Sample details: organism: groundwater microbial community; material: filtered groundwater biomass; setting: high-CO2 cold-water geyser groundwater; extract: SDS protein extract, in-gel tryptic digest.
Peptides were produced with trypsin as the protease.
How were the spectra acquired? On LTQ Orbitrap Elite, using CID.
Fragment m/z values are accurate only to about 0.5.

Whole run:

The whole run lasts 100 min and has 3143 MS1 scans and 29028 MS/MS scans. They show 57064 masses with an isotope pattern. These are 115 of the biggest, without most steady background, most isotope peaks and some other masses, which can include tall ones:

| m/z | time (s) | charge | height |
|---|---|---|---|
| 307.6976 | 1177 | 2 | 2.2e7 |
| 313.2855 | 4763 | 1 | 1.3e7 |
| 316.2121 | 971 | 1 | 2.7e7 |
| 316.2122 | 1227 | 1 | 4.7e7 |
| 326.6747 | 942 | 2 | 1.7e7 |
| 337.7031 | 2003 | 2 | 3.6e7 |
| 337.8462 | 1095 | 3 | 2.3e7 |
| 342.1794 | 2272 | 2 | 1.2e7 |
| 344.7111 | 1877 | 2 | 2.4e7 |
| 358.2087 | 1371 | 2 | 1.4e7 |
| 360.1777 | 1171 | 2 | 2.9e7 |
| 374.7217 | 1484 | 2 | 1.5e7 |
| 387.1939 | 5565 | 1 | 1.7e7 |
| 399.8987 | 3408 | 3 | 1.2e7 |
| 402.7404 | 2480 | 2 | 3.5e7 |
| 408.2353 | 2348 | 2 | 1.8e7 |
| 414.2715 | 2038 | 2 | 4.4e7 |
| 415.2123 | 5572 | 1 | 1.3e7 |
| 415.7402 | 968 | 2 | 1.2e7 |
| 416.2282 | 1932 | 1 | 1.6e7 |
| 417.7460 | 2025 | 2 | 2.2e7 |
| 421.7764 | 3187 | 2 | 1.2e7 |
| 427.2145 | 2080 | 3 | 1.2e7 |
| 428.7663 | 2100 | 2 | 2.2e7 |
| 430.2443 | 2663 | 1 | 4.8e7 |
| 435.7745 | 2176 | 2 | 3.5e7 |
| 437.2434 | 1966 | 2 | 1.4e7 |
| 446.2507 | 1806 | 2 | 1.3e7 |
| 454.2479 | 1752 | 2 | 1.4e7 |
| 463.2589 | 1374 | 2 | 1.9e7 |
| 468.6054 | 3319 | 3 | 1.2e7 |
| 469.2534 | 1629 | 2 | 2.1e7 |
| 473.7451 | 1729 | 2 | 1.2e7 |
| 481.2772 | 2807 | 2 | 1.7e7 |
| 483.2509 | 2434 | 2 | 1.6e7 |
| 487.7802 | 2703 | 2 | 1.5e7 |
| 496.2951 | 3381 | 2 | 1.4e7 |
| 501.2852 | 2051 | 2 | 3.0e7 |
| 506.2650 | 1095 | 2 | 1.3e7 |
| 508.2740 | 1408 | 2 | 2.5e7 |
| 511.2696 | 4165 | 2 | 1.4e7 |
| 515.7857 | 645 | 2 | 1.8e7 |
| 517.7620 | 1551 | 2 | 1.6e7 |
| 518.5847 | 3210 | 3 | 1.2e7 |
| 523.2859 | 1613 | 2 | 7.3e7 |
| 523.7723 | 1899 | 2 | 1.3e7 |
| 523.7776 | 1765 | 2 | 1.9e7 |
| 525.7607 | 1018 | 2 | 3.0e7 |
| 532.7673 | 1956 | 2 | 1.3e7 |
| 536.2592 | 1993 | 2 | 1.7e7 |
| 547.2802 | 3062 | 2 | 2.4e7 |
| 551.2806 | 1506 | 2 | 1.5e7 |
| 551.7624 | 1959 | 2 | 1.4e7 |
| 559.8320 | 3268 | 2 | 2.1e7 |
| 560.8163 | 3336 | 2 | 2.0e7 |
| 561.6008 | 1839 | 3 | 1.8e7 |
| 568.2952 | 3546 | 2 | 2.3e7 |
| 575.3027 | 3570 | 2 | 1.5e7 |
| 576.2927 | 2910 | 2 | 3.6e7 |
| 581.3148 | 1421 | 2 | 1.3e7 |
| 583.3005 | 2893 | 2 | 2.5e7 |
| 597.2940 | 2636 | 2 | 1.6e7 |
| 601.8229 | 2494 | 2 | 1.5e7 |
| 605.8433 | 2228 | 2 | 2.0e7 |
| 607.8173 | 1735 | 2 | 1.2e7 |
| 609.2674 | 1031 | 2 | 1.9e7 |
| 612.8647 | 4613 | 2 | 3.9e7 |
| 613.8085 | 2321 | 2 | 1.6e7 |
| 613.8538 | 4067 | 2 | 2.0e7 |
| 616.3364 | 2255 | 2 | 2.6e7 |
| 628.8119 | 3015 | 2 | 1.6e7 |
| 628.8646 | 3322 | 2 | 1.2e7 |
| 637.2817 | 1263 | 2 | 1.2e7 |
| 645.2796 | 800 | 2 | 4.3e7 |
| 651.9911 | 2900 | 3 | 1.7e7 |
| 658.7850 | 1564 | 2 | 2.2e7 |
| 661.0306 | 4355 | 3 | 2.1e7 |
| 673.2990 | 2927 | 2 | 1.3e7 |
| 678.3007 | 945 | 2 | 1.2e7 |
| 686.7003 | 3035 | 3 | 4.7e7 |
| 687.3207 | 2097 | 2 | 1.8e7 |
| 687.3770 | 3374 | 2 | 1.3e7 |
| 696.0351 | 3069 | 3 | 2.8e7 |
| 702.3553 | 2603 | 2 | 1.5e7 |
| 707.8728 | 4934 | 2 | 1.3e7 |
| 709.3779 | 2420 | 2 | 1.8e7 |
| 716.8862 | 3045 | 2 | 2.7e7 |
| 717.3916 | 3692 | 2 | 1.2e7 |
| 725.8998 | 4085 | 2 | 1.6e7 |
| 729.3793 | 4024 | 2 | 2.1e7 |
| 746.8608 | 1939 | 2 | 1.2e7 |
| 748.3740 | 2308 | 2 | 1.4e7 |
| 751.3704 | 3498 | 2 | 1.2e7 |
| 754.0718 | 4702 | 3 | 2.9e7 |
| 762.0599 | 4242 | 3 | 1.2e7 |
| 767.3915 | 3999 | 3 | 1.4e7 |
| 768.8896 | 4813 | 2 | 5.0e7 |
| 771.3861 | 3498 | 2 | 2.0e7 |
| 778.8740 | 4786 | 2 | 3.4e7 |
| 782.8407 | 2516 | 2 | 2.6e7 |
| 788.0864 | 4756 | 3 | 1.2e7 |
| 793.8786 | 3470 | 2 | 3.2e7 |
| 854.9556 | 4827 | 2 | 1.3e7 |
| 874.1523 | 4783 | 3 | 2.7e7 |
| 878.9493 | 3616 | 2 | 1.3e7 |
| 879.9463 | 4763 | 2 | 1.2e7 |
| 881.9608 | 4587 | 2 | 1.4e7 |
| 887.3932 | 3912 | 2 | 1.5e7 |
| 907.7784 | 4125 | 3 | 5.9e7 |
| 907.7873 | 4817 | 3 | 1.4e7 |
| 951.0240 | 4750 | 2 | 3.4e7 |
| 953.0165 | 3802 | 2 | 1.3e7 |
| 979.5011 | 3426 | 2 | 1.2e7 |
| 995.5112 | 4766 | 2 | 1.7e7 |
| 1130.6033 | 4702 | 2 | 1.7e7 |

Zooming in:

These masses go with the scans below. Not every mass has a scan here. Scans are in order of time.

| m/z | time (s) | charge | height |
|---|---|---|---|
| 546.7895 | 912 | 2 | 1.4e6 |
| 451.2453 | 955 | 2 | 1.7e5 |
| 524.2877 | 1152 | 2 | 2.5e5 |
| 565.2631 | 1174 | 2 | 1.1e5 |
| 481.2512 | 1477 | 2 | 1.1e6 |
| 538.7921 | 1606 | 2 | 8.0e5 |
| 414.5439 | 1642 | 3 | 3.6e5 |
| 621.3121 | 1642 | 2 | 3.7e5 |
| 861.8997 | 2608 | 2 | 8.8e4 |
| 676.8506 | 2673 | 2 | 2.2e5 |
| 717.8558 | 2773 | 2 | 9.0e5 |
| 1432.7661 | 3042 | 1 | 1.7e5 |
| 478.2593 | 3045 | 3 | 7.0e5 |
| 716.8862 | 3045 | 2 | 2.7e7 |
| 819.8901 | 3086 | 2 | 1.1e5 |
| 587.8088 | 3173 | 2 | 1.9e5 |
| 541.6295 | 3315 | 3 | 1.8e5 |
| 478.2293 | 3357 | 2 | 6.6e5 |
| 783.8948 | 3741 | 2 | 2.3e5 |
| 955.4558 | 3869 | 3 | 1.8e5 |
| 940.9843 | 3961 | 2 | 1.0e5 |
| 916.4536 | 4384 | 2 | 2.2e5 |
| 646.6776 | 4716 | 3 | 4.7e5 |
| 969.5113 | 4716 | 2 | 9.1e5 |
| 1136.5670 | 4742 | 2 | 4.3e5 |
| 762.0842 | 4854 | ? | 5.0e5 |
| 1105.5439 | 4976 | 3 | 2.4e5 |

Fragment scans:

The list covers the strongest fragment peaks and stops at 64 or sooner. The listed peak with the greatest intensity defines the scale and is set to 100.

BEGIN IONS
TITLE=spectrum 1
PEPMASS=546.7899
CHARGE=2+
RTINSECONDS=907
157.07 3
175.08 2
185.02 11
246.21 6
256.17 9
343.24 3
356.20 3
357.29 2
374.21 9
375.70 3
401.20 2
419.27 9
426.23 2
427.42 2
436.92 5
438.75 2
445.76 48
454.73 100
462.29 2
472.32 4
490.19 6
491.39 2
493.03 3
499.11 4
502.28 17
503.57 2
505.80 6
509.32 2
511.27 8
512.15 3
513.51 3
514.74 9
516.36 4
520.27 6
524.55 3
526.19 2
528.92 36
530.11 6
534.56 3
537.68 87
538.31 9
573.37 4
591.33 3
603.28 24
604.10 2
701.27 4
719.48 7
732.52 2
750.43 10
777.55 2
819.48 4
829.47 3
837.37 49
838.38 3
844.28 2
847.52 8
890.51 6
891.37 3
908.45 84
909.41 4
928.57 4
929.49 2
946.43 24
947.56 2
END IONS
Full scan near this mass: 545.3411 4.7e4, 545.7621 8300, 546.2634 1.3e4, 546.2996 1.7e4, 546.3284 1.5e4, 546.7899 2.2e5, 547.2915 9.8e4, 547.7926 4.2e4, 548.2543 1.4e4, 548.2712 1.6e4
Matches:
* AIASM[Oxidation]TQQVK | 99%
Peaks accounted for:
246.21,y2 +VK
374.21,y3 +Q
502.28,y4 +Q
603.28,y5 +T
750.43,y6 +M[Oxidation]
375.70,y6++
837.37,y7 +S
419.27,y7++
908.45,y8 +A
454.73,y8++
511.27,y9++ +I
185.02,b2 +AI
256.17,b3 +A
343.24,b4 +S
490.19,b5 +M[Oxidation]
591.33,b6 +T
847.52,b8 +QQ
946.43,b9 +V
356.20,y3-H2O
890.51,y8-H2O
445.76,y8-H2O++
472.32,b5-H2O
573.37,b6-H2O
701.27,b7-H2O
829.47,b8-H2O
928.57,b9-H2O
157.07,a2
537.68,precursor-H2O++
491.39,b5 iso1
604.10,y5 iso1
838.38,y7 iso1
909.41,y8 iso1
947.56,b9 iso1

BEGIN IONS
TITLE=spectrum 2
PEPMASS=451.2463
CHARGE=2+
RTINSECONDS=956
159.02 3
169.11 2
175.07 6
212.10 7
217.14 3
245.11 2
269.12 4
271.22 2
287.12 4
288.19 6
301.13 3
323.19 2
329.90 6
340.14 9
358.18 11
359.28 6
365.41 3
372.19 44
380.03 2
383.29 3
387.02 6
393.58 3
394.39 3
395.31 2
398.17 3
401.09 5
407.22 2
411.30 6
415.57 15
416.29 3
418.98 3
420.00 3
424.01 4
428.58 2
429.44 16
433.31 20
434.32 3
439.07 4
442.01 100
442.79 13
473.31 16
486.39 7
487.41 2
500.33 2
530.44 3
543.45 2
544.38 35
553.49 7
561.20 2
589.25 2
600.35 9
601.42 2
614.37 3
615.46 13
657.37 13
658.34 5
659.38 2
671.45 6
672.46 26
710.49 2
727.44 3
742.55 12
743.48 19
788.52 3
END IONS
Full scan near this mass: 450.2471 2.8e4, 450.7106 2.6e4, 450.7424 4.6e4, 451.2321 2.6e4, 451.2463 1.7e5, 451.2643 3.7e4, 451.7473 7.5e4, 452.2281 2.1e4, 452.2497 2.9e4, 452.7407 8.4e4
Matches:
* ASAGAANALR | 99%
Peaks accounted for:
288.19,y2 +LR
359.28,y3 +A
473.31,y4 +N
544.38,y5 +A
615.46,y6 +A
672.46,y7 +G
743.48,y8 +A
372.19,y8++
287.12,b4
358.18,b5 +A
543.45,b7 +AN
614.37,b8 +A
727.44,b9 +L
271.22,y2-NH3
212.10,b3-H2O
269.12,b4-H2O
340.14,b5-H2O
411.30,b6-H2O
710.49,b9-NH3
442.01,precursor-H2O++

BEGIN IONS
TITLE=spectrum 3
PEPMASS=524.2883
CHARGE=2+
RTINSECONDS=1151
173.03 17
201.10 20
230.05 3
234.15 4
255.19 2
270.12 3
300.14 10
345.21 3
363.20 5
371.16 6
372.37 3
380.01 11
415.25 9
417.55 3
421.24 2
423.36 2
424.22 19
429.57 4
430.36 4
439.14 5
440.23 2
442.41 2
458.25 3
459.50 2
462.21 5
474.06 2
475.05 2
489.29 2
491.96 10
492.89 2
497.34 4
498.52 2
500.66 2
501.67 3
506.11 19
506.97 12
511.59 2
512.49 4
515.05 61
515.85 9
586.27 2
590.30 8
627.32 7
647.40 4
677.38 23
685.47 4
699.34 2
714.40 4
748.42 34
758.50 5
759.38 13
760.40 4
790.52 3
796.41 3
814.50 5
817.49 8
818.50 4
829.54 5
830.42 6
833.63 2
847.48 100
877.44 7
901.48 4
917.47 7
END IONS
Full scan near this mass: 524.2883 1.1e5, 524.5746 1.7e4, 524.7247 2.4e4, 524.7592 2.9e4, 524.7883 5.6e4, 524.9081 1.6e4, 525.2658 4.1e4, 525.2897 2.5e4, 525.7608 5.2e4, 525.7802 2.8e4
Matches:
* TVVASQVESK | 99%
Peaks accounted for:
234.15,y2 +SK
363.20,y3 +E
462.21,y4 +V
590.30,y5 +Q
677.38,y6 +S
748.42,y7 +A
847.48,y8 +V
424.22,y8++
201.10,b2 +TV
300.14,b3 +V
371.16,b4 +A
458.25,b5 +S
586.27,b6 +Q
685.47,b7 +V
814.50,b8 +E
901.48,b9 +S
345.21,y3-H2O
829.54,y8-H2O
830.42,y8-NH3
415.25,y8-H2O++
796.41,b8-H2O
173.03,a2
515.05,precursor-H2O++

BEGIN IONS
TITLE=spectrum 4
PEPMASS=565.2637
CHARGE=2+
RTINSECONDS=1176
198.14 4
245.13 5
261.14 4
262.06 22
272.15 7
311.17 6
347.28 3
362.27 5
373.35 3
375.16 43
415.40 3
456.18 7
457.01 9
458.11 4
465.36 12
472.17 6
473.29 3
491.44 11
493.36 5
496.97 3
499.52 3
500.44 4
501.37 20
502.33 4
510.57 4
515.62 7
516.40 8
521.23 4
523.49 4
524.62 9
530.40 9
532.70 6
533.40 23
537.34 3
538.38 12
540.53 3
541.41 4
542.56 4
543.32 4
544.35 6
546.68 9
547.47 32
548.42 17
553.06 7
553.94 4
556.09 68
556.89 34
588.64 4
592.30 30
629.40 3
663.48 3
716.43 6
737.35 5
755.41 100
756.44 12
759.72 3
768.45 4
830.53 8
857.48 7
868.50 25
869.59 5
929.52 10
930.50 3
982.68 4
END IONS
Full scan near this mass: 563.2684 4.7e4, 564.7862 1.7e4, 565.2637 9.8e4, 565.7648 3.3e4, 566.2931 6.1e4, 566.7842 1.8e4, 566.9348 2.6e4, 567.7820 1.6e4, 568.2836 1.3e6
Matches:
* M[Oxidation]NIYTETNK | 99%
Peaks accounted for:
261.14,y2 +NK
362.27,y3 +T
491.44,y4 +E
592.30,y5 +T
755.41,y6 +Y
868.50,y7 +I
982.68,y8 +N
262.06,b2 +M[Oxidation]N
375.16,b3 +I
538.38,b4 +Y
768.45,b6 +TE
737.35,y6-H2O
245.13,b2-NH3
521.23,b4-NH3
347.28,a3
556.09,precursor-H2O++
756.44,y6 iso1

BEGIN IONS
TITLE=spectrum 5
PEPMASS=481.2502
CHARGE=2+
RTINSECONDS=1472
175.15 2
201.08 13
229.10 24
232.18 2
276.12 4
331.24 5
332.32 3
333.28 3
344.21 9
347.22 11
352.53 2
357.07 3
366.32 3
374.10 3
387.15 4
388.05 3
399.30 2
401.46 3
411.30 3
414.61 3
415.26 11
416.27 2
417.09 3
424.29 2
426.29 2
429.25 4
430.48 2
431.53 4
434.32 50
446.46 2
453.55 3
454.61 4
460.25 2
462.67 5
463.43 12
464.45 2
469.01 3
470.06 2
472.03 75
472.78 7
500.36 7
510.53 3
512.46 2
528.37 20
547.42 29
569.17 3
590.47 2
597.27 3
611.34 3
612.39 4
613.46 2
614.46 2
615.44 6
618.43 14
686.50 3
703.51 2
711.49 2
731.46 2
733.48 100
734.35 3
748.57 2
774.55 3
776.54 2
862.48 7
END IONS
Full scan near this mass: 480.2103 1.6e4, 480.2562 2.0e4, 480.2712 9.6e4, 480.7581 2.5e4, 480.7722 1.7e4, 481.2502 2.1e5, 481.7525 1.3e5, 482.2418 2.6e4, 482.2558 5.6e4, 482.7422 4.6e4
Matches:
* LDDALSATR | 99%
Peaks accounted for:
175.15,y1 +R
347.22,y3 +AT
434.32,y4 +S
547.42,y5 +L
618.43,y6 +A
733.48,y7 +D
229.10,b2 +LD
344.21,b3 +D
415.26,b4 +A
528.37,b5 +L
615.44,b6 +S
686.50,b7 +A
597.27,b6-H2O
201.08,a2
500.36,a5
472.03,precursor-H2O++
734.35,y7 iso1

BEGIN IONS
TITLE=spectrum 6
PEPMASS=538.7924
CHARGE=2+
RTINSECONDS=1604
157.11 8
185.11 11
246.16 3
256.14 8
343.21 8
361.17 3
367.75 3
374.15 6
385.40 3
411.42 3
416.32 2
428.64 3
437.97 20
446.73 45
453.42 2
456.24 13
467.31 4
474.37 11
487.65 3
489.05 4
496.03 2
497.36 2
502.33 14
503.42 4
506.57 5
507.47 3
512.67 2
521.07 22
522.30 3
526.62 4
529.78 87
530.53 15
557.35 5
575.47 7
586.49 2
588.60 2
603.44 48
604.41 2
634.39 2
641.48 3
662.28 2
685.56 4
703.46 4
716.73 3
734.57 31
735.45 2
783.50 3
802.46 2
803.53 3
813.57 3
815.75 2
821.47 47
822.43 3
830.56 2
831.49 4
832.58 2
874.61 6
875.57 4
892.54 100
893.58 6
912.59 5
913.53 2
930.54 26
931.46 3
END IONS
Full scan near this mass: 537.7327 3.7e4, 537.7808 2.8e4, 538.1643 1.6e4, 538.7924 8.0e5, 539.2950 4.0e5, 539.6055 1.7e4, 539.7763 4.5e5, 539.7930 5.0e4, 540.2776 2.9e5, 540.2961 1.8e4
Compared with scan 1, the neutral mass is about 15.99 Da lighter. The peaks in common include scan 1's b2, b3, b4, y2, y3, y4 and y5. Moved by the same mass: scan 1's b5 to 474.37, b6 to 575.47, b8 to 831.49, b9 to 930.54, y6 to 734.57.
Matches:
* AIASMTQQVK | 99%
Peaks accounted for:
246.16,y2 +VK
374.15,y3 +Q
502.33,y4 +Q
603.44,y5 +T
734.57,y6 +M
821.47,y7 +S
892.54,y8 +A
446.73,y8++
185.11,b2 +AI
256.14,b3 +A
343.21,b4 +S
474.37,b5 +M
575.47,b6 +T
703.46,b7 +Q
831.49,b8 +Q
930.54,b9 +V
874.61,y8-H2O
437.97,y8-H2O++
456.24,b5-H2O
557.35,b6-H2O
813.57,b8-H2O
912.59,b9-H2O
157.11,a2
529.78,precursor-H2O++
604.41,y5 iso1
735.45,y6 iso1
822.43,y7 iso1
832.58,b8 iso1
893.58,y8 iso1
931.46,b9 iso1

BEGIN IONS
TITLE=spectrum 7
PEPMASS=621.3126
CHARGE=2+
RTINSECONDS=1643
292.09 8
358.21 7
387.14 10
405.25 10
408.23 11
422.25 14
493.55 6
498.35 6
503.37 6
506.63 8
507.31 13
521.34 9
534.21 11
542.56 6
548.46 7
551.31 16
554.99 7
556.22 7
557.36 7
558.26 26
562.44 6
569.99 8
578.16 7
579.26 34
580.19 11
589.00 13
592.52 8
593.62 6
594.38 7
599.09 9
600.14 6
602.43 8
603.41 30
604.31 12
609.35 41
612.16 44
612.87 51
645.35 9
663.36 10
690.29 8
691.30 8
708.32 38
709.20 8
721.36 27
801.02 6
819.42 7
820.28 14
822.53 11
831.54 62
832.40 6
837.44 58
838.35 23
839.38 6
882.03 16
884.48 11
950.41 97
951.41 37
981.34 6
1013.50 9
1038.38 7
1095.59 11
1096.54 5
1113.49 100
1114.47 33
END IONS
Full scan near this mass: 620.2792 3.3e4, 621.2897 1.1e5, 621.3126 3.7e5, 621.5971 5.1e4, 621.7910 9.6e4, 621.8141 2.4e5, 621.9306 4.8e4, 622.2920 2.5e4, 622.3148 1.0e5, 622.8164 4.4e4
Matches:
* KYIEEGNFGGK | 99%
Peaks accounted for:
408.23,y4
579.26,y6 +GN
708.32,y7 +E
837.44,y8 +E
950.41,y9 +I
1113.49,y10 +Y
292.09,b2 +KY
405.25,b3 +I
534.21,b4 +E
663.36,b5 +E
981.34,b8 +GNF
1038.38,b9 +G
690.29,y7-H2O
691.30,y7-NH3
819.42,y8-H2O
820.28,y8-NH3
387.14,b3-H2O
645.35,b5-H2O
612.16,precursor-H2O++
580.19,y6 iso1
709.20,y7 iso1
838.35,y8 iso1
951.41,y9 iso1
1114.47,y10 iso1

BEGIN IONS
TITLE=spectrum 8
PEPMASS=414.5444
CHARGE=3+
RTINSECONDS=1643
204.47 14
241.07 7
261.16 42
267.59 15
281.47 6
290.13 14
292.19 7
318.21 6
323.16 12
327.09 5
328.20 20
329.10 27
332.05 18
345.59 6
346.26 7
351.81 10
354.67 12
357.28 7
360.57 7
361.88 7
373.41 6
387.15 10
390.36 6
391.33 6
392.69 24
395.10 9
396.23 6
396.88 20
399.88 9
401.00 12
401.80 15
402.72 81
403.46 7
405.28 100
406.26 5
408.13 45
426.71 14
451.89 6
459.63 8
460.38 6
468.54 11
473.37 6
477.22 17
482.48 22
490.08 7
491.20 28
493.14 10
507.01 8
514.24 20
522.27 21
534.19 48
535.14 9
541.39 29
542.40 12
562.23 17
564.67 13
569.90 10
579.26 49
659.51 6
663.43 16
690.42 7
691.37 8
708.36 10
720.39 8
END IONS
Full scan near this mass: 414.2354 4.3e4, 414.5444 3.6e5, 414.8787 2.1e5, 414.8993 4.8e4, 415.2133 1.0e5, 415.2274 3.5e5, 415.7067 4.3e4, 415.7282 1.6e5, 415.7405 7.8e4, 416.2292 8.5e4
The same neutral mass as scan 7, at another charge and at about the same time. Recurring here: scan 7's b2, b3, b4, b5, y4, y6 and y7.
Matches:
* KYIEEGNFGGK | 99%
Peaks accounted for:
261.16,y3 +GGK
408.13,y4 +F
522.27,y5 +N
579.26,y6 +G
290.13,y6++
708.36,y7 +E
354.67,y7++
292.19,b2 +KY
405.28,b3 +I
534.19,b4 +E
663.43,b5 +E
720.39,b6 +G
491.20,b8++ +NF
387.15,b3-H2O
406.26,b3 iso1
535.14,b4 iso1

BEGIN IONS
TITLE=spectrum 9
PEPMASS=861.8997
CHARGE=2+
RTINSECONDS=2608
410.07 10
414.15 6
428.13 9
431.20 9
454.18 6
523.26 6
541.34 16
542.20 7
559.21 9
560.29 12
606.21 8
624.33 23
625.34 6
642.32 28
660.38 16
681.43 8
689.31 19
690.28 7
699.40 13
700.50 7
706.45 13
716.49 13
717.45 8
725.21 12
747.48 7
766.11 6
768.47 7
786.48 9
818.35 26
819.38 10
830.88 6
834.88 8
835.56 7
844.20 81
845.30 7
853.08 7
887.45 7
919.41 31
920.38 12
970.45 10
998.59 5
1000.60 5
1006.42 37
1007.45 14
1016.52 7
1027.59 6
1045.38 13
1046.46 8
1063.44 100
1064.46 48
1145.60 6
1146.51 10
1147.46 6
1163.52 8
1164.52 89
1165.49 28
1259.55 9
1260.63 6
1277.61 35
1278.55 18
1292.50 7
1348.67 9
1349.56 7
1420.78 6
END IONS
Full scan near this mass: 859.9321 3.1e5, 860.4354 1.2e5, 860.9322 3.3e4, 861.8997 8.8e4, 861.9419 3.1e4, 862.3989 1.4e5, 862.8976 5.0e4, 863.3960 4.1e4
Matches:
* SSVTALTGSTEEEQFH | 90%
Peaks accounted for:
431.20,y3 +QFH
560.29,y4 +E
689.31,y5 +E
818.35,y6 +E
919.41,y7 +T
1006.42,y8 +S
1063.44,y9 +G
1164.52,y10 +T
1277.61,y11 +L
1348.67,y12 +A
559.21,b6
660.38,b7 +T
1163.52,b12
1292.50,b13 +E
1420.78,b14 +Q
414.15,y3-NH3
1045.38,y9-H2O
523.26,y9-H2O++
1146.51,y10-H2O
1259.55,y11-H2O
716.49,y13-H2O++
428.13,b5-H2O
541.34,b6-H2O
642.32,b7-H2O
699.40,b8-H2O
786.48,b9-H2O
887.45,b10-H2O
1016.52,b11-H2O
1145.60,b12-H2O
853.08,precursor-H2O++
690.28,y5 iso1
700.50,b8-H2O iso1
819.38,y6 iso1
920.38,y7 iso1
1007.45,y8 iso1
1064.46,y9 iso1
1165.49,y10 iso1
1278.55,y11 iso1
1349.56,y12 iso1

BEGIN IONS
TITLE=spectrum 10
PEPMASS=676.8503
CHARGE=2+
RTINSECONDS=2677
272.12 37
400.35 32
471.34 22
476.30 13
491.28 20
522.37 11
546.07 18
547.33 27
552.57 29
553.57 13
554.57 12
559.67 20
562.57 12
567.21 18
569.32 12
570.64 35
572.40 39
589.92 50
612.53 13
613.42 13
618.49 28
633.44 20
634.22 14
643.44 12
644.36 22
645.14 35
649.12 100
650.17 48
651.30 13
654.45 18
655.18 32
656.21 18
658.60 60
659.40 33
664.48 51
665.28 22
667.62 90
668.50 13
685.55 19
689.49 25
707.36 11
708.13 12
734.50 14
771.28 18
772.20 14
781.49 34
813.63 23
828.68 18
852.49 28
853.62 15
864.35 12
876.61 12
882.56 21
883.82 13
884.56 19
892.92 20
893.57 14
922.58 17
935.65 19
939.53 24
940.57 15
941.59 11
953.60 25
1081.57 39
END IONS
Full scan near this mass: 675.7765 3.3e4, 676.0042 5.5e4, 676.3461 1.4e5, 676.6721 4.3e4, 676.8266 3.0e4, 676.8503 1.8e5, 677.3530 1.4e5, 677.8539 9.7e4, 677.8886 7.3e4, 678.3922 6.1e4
Matches:
* DIALSYAAANGGTK selected as M+1 | 60%
* EVALSYAAANGGTK selected as M+1 | 30%
* EAAKTAYESARR | 5%
Peaks accounted for under the best match:
476.30,y5
547.33,y6 +A
618.49,y7 +A
689.49,y8 +A
852.49,y9 +Y
939.53,y10 +S
562.57,y12++ +AL
734.50,b7
876.61,b9 +AA
272.12,a3
667.62,precursor-H2O++
853.62,y9 iso1
940.57,y10 iso1

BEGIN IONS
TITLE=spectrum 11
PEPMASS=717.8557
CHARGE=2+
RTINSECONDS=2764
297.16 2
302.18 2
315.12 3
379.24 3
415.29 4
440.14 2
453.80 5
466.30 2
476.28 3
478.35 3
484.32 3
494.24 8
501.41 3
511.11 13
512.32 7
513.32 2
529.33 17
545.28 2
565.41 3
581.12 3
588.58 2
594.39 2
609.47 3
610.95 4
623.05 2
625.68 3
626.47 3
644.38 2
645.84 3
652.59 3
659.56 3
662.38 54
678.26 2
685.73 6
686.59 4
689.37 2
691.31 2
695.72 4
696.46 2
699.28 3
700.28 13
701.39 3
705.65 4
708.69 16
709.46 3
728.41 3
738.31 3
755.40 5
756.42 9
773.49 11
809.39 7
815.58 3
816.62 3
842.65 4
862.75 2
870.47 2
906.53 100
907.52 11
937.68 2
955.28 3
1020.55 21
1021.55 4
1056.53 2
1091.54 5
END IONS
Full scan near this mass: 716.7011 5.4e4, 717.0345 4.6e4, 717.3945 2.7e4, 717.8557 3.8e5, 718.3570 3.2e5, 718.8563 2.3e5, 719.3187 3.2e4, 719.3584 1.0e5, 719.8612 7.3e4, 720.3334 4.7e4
Matches:
* LTEANPFPSVM[Oxidation]GR | 99%
Peaks accounted for:
379.24,y3 +M[Oxidation]GR
478.35,y4 +V
565.41,y5 +S
662.38,y6 +P
809.39,y7 +F
906.53,y8 +P
1020.55,y9 +N
511.11,y9++
1091.54,y10 +A
415.29,b4
529.33,b5 +N
626.47,b6 +P
773.49,b7 +F
870.47,b8 +P
1056.53,b10 +SV
644.38,y6-H2O
755.40,b7-H2O
756.42,b7-NH3
501.41,a5
708.69,precursor-H2O++
907.52,y8 iso1
1021.55,y9 iso1

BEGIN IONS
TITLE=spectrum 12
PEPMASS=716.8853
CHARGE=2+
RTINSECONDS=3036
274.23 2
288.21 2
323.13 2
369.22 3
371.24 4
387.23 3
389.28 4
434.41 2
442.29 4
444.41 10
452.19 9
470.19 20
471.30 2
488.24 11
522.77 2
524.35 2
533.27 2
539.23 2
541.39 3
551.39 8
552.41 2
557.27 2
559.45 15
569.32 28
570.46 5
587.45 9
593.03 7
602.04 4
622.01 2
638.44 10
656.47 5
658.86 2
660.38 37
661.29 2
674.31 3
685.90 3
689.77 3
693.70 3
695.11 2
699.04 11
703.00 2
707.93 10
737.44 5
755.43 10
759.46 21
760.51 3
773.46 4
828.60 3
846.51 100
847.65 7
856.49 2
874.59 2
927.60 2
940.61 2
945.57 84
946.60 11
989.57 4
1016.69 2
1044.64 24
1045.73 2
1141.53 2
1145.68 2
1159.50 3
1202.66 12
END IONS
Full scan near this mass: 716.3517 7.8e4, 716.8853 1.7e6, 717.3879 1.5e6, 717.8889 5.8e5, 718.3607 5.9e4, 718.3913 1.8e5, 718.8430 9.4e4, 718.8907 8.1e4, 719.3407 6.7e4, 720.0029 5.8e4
Matches:
* TEGTVVSVTDGIVR | 99%
Peaks accounted for:
274.23,y2 +VR
387.23,y3 +I
444.41,y4 +G
559.45,y5 +D
660.38,y6 +T
759.46,y7 +V
846.51,y8 +S
945.57,y9 +V
1044.64,y10 +V
1202.66,y12 +GT
602.04,y12++
288.21,b3 +TEG
389.28,b4 +T
488.24,b5 +V
587.45,b6 +V
674.31,b7 +S
773.46,b8 +V
874.59,b9 +T
989.57,b10 +D
1159.50,b12 +GI
369.22,y3-H2O
541.39,y5-H2O
828.60,y8-H2O
927.60,y9-H2O
470.19,b5-H2O
569.32,b6-H2O
656.47,b7-H2O
755.43,b8-H2O
856.49,b9-H2O
1141.53,b12-H2O
707.93,precursor-H2O++
471.30,b5-H2O iso1
570.46,b6-H2O iso1
661.29,y6 iso1
760.51,y7 iso1
847.65,y8 iso1
946.60,y9 iso1
1045.73,y10 iso1

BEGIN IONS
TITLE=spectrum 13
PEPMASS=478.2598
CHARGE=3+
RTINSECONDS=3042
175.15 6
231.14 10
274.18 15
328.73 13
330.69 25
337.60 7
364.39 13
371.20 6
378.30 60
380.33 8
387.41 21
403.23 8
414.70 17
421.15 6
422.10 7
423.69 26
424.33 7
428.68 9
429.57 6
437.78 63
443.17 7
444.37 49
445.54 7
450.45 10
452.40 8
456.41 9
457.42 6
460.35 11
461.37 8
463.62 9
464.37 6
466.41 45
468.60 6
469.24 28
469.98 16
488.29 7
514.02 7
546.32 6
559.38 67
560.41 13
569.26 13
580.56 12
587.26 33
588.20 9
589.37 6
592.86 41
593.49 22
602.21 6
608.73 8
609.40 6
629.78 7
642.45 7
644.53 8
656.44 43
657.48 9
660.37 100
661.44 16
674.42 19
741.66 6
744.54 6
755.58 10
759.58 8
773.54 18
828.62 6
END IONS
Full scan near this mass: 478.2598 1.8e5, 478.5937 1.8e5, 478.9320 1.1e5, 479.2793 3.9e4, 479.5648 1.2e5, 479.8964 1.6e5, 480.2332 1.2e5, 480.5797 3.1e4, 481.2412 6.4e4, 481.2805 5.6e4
Same neutral mass as scan 12, in a different charge state and at about the same time. Shared peaks include scan 12's b6, b7, b8, y2, y4, y5, y6 and y7.
Matches:
* TEGTVVSVTDGIVR | 99%
Peaks accounted for:
175.15,y1 +R
274.18,y2 +V
444.37,y4 +GI
559.38,y5 +D
660.37,y6 +T
759.58,y7 +V
380.33,y7++
423.69,y8++ +S
231.14,b2 +TE
488.29,b5 +GTV
587.26,b6 +V
674.42,b7 +S
773.54,b8 +V
437.78,b9++ +T
580.56,b12++ +DGI
642.45,y6-H2O
569.26,b6-H2O
328.73,b7-H2O++
378.30,b8-H2O++
460.35,a5
387.41,y3 or b8++
445.54,y4 iso1
560.41,y5 iso1
588.20,b6 iso1
661.44,y6 iso1

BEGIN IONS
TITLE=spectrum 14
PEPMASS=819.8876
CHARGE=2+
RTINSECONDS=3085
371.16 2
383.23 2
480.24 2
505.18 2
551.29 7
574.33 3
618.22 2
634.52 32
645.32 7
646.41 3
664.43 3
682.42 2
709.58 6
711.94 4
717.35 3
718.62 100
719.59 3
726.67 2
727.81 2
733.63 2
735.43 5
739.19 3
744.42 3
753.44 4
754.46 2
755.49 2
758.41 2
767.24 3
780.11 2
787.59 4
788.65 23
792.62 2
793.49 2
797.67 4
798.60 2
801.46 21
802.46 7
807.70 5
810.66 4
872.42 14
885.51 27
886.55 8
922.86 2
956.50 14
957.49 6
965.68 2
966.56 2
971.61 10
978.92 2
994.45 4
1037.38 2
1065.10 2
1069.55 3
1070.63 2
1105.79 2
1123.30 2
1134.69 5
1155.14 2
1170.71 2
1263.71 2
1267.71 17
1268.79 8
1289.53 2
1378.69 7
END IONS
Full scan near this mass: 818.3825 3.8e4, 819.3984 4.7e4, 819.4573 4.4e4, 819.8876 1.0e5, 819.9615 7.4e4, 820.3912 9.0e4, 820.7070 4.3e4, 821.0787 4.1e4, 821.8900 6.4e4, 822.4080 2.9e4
Matches:
* IM[Oxidation]DEYVAGVATYYK | 99%
Peaks accounted for:
574.33,y4
645.32,y5 +A
744.42,y6 +V
801.46,y7 +G
872.42,y8 +A
971.61,y9 +V
1134.69,y10 +Y
1378.69,y12 +DE
505.18,b4
767.24,b6 +YV
994.45,b9 +AGV
966.56,a9
646.41,y5 iso1
802.46,y7 iso1

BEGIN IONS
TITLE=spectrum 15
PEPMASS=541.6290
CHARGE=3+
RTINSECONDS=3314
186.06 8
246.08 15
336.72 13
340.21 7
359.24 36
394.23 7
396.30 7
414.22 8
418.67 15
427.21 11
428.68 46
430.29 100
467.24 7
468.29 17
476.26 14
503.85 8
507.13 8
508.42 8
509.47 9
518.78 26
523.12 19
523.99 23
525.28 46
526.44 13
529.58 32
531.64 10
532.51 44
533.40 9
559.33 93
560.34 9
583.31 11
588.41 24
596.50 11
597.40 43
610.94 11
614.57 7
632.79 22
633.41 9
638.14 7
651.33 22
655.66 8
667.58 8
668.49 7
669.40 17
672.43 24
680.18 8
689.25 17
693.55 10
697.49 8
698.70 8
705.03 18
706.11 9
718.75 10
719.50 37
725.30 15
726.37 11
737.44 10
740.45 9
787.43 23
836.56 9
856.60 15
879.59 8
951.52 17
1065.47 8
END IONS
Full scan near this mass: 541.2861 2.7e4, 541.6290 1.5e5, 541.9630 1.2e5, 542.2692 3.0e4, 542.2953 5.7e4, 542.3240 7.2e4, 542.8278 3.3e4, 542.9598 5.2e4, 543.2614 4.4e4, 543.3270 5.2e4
Matches:
* GKPLEPDVDLEAIAR | 99%
Peaks accounted for:
246.08,y2 +AR
359.24,y3 +I
430.29,y4 +A
559.33,y5 +E
672.43,y6 +L
336.72,y6++
787.43,y7 +D
394.23,y7++
614.57,y11++
719.50,y13++ +PL
186.06,b2 +GK
396.30,b4 +PL
525.28,b5 +E
737.44,b7 +PD
836.56,b8 +V
418.67,b8++
951.52,b9 +D
476.26,b9++
532.51,b10++ +L
597.40,b11++ +E
632.79,b12++ +A
689.25,b13++ +I
508.42,b5-NH3
467.24,b9-H2O++
523.99,b10-H2O++
588.41,b11-H2O++
526.44,b5 iso1
560.34,y5 iso1

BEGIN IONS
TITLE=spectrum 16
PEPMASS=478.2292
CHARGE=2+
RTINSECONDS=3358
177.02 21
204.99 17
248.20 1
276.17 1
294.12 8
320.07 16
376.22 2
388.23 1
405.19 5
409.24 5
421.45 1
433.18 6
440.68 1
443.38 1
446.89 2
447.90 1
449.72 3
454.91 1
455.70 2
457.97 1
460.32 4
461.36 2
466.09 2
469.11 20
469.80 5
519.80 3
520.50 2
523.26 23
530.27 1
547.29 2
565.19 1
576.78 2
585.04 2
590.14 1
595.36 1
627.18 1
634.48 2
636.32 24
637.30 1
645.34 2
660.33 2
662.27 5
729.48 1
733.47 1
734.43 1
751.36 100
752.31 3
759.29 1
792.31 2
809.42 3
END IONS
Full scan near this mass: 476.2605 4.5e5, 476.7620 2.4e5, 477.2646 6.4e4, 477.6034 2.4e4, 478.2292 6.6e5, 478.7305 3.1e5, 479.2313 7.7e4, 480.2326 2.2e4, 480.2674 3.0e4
Matches:
* GFDLNDFK | 99%
Peaks accounted for:
294.12,y2 +FK
409.24,y3 +D
523.26,y4 +N
636.32,y5 +L
751.36,y6 +D
449.72,y7++ +F
204.99,b2 +GF
320.07,b3 +D
433.18,b4 +L
662.27,b6 +ND
809.42,b7 +F
645.34,b6-NH3
177.02,a2
405.19,a4
469.11,precursor-H2O++
637.30,y5 iso1
752.31,y6 iso1

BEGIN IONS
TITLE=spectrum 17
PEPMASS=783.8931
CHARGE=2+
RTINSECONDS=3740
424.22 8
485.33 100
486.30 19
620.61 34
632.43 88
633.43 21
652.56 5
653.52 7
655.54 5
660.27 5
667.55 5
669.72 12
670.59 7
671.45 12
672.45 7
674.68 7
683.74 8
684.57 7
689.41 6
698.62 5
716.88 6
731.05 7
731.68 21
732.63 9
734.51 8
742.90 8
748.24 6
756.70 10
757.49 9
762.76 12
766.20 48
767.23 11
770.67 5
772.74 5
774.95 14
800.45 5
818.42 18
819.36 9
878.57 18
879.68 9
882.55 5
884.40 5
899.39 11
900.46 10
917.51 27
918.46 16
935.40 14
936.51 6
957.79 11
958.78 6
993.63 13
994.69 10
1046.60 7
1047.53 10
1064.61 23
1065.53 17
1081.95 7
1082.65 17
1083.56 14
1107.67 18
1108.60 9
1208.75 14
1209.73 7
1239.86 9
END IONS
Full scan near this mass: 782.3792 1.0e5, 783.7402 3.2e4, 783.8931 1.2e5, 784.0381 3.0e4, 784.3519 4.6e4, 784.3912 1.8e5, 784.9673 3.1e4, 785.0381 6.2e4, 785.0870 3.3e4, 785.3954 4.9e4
Matches:
* EAGTTNDFVFPQIK | 99%
Peaks accounted for:
485.33,y4
632.43,y5 +F
878.57,y7 +FV
993.63,y8 +D
1107.67,y9 +N
1208.75,y10 +T
655.54,y11++ +T
689.41,b7
935.40,b9 +FV
1082.65,b10 +F
818.42,b8-H2O
917.51,b9-H2O
1064.61,b10-H2O
774.95,precursor-H2O++
486.30,y4 iso1
633.43,y5 iso1
879.68,y7 iso1
936.51,b9 iso1
994.69,y8 iso1
1083.56,b10 iso1
1108.60,y9 iso1
1209.73,y10 iso1

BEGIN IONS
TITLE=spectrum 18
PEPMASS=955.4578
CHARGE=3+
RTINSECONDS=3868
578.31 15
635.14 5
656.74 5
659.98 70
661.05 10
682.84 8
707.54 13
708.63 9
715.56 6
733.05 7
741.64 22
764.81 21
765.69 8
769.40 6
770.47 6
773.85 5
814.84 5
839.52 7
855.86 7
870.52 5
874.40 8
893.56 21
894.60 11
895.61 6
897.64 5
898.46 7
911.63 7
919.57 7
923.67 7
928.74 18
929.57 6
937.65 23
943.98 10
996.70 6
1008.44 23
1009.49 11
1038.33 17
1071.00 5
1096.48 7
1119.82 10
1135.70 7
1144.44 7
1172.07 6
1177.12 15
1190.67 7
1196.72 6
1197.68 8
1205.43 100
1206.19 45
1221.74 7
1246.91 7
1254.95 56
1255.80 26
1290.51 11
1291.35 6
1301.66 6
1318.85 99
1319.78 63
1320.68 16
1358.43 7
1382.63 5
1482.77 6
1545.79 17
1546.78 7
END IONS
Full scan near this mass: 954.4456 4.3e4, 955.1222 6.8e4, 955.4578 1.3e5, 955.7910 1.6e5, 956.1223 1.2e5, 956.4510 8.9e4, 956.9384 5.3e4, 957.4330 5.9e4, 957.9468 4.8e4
Matches:
* INGAVGNYNAHLSAYPDVDWEGFAQR | 90%
Peaks accounted for:
578.31,y5
707.54,y6 +E
893.56,y7 +W
1008.44,y8 +D
1482.77,y12
1038.33,y18++
1177.12,y20++ +NY
1205.43,y21++ +G
1254.95,y22++ +V
1290.51,y23++ +A
1318.85,y24++ +G
1382.63,b14
1545.79,b15 +Y
1301.66,y11-H2O
682.84,b14-H2O++
764.81,b15-H2O++ or b15-NH3++
894.60,y7 iso1
1009.49,y8 iso1
1546.78,b15 iso1

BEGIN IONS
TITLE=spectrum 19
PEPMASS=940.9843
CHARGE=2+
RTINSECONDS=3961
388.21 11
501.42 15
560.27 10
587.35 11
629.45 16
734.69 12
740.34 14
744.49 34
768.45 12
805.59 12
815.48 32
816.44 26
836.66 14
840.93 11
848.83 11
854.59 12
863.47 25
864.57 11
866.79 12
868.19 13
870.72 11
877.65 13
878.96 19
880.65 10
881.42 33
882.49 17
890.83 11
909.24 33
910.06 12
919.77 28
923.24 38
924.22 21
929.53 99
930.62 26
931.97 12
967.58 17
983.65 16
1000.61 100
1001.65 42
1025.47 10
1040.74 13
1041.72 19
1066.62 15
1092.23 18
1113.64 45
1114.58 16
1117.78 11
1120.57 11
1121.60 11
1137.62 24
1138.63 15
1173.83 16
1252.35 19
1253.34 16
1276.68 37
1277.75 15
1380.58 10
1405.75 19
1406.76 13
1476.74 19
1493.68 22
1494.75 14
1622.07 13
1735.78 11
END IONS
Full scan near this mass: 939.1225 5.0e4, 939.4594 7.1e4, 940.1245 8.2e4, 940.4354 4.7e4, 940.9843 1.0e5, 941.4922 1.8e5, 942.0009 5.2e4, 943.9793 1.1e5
Matches:
* FGVTAEYLANADQIQIK | 90%
Peaks accounted for:
388.21,y3 +QIK
501.42,y4 +I
629.45,y5 +Q
744.49,y6 +D
815.48,y7 +A
929.53,y8 +N
1000.61,y9 +A
1113.64,y10 +L
1276.68,y11 +Y
1405.75,y12 +E
1476.74,y13 +A
768.45,b7
881.42,b8 +L
1066.62,b10 +AN
1137.62,b11 +A
1380.58,b13 +DQ
1493.68,b14 +I
587.35,b6-H2O
863.47,b8-H2O
1120.57,b11-NH3
740.34,a7
931.97,precursor-H2O++
864.57,b8-H2O iso1
882.49,b8 iso1
930.62,y8 iso1
1001.65,y9 iso1
1114.58,y10 iso1
1138.63,b11 iso1
1277.75,y11 iso1
1406.76,y12 iso1
1494.75,b14 iso1

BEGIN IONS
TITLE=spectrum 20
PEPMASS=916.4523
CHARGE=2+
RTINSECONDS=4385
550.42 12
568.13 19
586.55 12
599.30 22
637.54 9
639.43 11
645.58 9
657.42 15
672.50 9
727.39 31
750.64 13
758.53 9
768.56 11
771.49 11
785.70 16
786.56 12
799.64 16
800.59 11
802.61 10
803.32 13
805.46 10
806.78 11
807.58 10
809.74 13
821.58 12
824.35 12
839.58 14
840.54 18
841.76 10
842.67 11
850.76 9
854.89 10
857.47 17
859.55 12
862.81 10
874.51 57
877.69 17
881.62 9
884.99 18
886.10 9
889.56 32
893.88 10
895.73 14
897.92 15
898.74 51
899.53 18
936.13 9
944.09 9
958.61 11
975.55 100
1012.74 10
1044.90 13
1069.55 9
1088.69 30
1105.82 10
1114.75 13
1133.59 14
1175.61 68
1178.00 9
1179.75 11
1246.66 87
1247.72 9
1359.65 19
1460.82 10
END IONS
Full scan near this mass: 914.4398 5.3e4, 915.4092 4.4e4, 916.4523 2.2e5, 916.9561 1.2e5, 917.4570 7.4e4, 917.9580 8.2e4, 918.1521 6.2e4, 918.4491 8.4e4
Matches:
* ENQTLASITFQNYFR | 99%
Peaks accounted for:
599.30,y4
727.39,y5 +Q
874.51,y6 +F
975.55,y7 +T
1175.61,y9 +SI
1246.66,y10 +A
1359.65,y11 +L
1460.82,y12 +T
657.42,b6
857.47,b8 +SI
958.61,b9 +T
639.43,b6-H2O
1247.72,y10 iso1

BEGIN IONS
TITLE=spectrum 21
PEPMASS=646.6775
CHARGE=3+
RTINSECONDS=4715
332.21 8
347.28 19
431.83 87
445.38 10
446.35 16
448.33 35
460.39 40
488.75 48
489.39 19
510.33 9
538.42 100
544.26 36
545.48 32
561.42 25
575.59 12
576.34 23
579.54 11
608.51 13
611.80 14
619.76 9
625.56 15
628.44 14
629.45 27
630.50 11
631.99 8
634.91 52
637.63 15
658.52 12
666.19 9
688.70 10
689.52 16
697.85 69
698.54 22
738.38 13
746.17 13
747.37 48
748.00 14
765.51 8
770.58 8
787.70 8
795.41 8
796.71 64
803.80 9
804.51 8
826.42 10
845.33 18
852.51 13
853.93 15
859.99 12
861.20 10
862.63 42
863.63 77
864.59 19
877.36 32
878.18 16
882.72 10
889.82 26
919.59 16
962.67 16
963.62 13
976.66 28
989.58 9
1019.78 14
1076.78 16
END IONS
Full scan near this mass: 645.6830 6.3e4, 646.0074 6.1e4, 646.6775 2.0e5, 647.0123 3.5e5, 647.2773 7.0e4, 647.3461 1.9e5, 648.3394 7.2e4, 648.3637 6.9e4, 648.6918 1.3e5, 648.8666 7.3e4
Matches:
* LAFLVDGFVGGPGM[Oxidation]ITTAR | 99%
Peaks accounted for:
347.28,y3 +TAR
448.33,y4 +T
561.42,y5 +I
765.51,y7 +GM[Oxidation]
862.63,y8 +P
431.83,y8++
919.59,y9 +G
460.39,y9++
976.66,y10 +G
488.75,y10++
538.42,y11++ +V
611.80,y12++ +F
697.85,y14++ +DG
747.37,y15++ +V
877.36,y17++ +FL
332.21,b3 +LAF
445.38,b4 +L
544.26,b5 +V
863.63,b8 +DGF
962.67,b9 +V
1019.78,b10 +G
510.33,b10++
1076.78,b11 +G
746.17,b15++
796.71,b16++ +T
882.72,b18++ +TA
787.70,b16-H2O++
864.59,b8 iso1

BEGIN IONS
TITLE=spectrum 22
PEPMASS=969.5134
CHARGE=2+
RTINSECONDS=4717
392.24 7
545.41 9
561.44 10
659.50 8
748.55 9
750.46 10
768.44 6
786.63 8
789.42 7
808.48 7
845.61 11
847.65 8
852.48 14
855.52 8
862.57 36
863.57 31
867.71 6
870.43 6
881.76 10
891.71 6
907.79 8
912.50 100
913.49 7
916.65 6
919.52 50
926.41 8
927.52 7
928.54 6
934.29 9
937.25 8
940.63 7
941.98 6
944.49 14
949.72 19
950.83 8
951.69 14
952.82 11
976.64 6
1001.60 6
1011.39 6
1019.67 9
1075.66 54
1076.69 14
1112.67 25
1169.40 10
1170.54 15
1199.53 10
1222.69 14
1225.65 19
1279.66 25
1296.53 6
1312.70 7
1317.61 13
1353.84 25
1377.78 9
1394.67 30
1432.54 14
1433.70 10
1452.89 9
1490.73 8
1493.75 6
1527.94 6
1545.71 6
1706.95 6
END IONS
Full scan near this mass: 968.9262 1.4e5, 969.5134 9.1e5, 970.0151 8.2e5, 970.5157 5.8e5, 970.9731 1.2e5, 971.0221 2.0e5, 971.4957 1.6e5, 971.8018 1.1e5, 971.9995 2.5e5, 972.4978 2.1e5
Same neutral mass as scan 21, at another charge and at about the same time. Recurring here: scan 21's b10, b11, y5, y8, y9 and y10.
Matches:
* LAFLVDGFVGGPGM[Oxidation]ITTAR | 98%
Peaks accounted for:
561.44,y5
862.57,y8 +PGM[Oxidation]
919.52,y9 +G
976.64,y10 +G
1075.66,y11 +V
1222.69,y12 +F
1279.66,y13 +G
1394.67,y14 +D
1493.75,y15 +V
912.50,y18++ +AFL
659.50,b6
1019.67,b10
1076.69,b11 +G
1377.78,b14 +PGM[Oxidation]
1490.73,b15 +I
845.61,b8-H2O
1001.60,b10-H2O

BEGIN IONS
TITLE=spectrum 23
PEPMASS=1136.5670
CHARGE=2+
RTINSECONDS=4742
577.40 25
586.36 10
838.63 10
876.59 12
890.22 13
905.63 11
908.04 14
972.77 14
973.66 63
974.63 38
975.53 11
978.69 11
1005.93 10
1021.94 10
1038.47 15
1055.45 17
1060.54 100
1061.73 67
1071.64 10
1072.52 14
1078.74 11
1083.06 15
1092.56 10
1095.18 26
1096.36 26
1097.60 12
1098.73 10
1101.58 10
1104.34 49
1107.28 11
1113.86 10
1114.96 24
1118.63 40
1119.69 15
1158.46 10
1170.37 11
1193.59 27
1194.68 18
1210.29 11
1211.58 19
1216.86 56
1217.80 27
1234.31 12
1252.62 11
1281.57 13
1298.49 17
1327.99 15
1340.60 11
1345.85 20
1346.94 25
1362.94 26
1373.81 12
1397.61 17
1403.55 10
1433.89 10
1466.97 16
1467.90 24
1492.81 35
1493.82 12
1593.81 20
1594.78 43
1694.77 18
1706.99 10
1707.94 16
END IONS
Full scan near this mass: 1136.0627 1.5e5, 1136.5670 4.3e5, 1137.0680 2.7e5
Matches:
* SSNEFLTM[Oxidation]EGVSPEAVFLLGK selected as M+1 | 99%
Peaks accounted for:
577.40,y5
876.59,y8 +EAV
973.66,y9 +P
1060.54,y10 +S
1216.86,y12 +GV
1345.85,y13 +E
1492.81,y14 +M[Oxidation]
1593.81,y15 +T
1706.99,y16 +L
1092.56,y20++
1055.45,b9
1211.58,b11 +GV
1298.49,b12 +S
1694.77,b16
1038.47,b9-NH3
1193.59,b11-H2O
1281.57,b12-NH3
974.63,y9 iso1
1061.73,y10 iso1
1194.68,b11-H2O iso1
1217.80,y12 iso1
1493.82,y14 iso1

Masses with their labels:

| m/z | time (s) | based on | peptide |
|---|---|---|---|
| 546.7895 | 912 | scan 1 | AIASM[Oxidation]TQQVK |
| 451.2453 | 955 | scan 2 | ASAGAANALR |
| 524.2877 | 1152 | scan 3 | TVVASQVESK |
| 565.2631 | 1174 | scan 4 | M[Oxidation]NIYTETNK |
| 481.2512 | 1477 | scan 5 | LDDALSATR |
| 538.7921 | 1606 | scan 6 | AIASMTQQVK |
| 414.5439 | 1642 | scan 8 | KYIEEGNFGGK |
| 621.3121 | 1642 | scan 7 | KYIEEGNFGGK |
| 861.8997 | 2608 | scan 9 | SSVTALTGSTEEEQFH |
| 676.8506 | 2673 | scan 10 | DIALSYAAANGGTK selected as M+1 (uncertain) |
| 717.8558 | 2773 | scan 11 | LTEANPFPSVM[Oxidation]GR |
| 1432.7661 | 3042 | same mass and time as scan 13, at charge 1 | TEGTVVSVTDGIVR |
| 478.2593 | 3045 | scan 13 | TEGTVVSVTDGIVR |
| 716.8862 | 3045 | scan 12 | TEGTVVSVTDGIVR |
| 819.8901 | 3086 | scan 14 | IM[Oxidation]DEYVAGVATYYK |
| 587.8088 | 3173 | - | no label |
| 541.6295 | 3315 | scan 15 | GKPLEPDVDLEAIAR |
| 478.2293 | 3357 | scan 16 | GFDLNDFK |
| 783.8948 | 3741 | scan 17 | EAGTTNDFVFPQIK |
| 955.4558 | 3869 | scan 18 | INGAVGNYNAHLSAYPDVDWEGFAQR |
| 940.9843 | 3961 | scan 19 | FGVTAEYLANADQIQIK |
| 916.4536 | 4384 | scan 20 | ENQTLASITFQNYFR |
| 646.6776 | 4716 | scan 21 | LAFLVDGFVGGPGM[Oxidation]ITTAR |
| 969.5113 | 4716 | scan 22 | LAFLVDGFVGGPGM[Oxidation]ITTAR |
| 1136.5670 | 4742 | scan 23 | SSNEFLTM[Oxidation]EGVSPEAVFLLGK selected as M+1 |
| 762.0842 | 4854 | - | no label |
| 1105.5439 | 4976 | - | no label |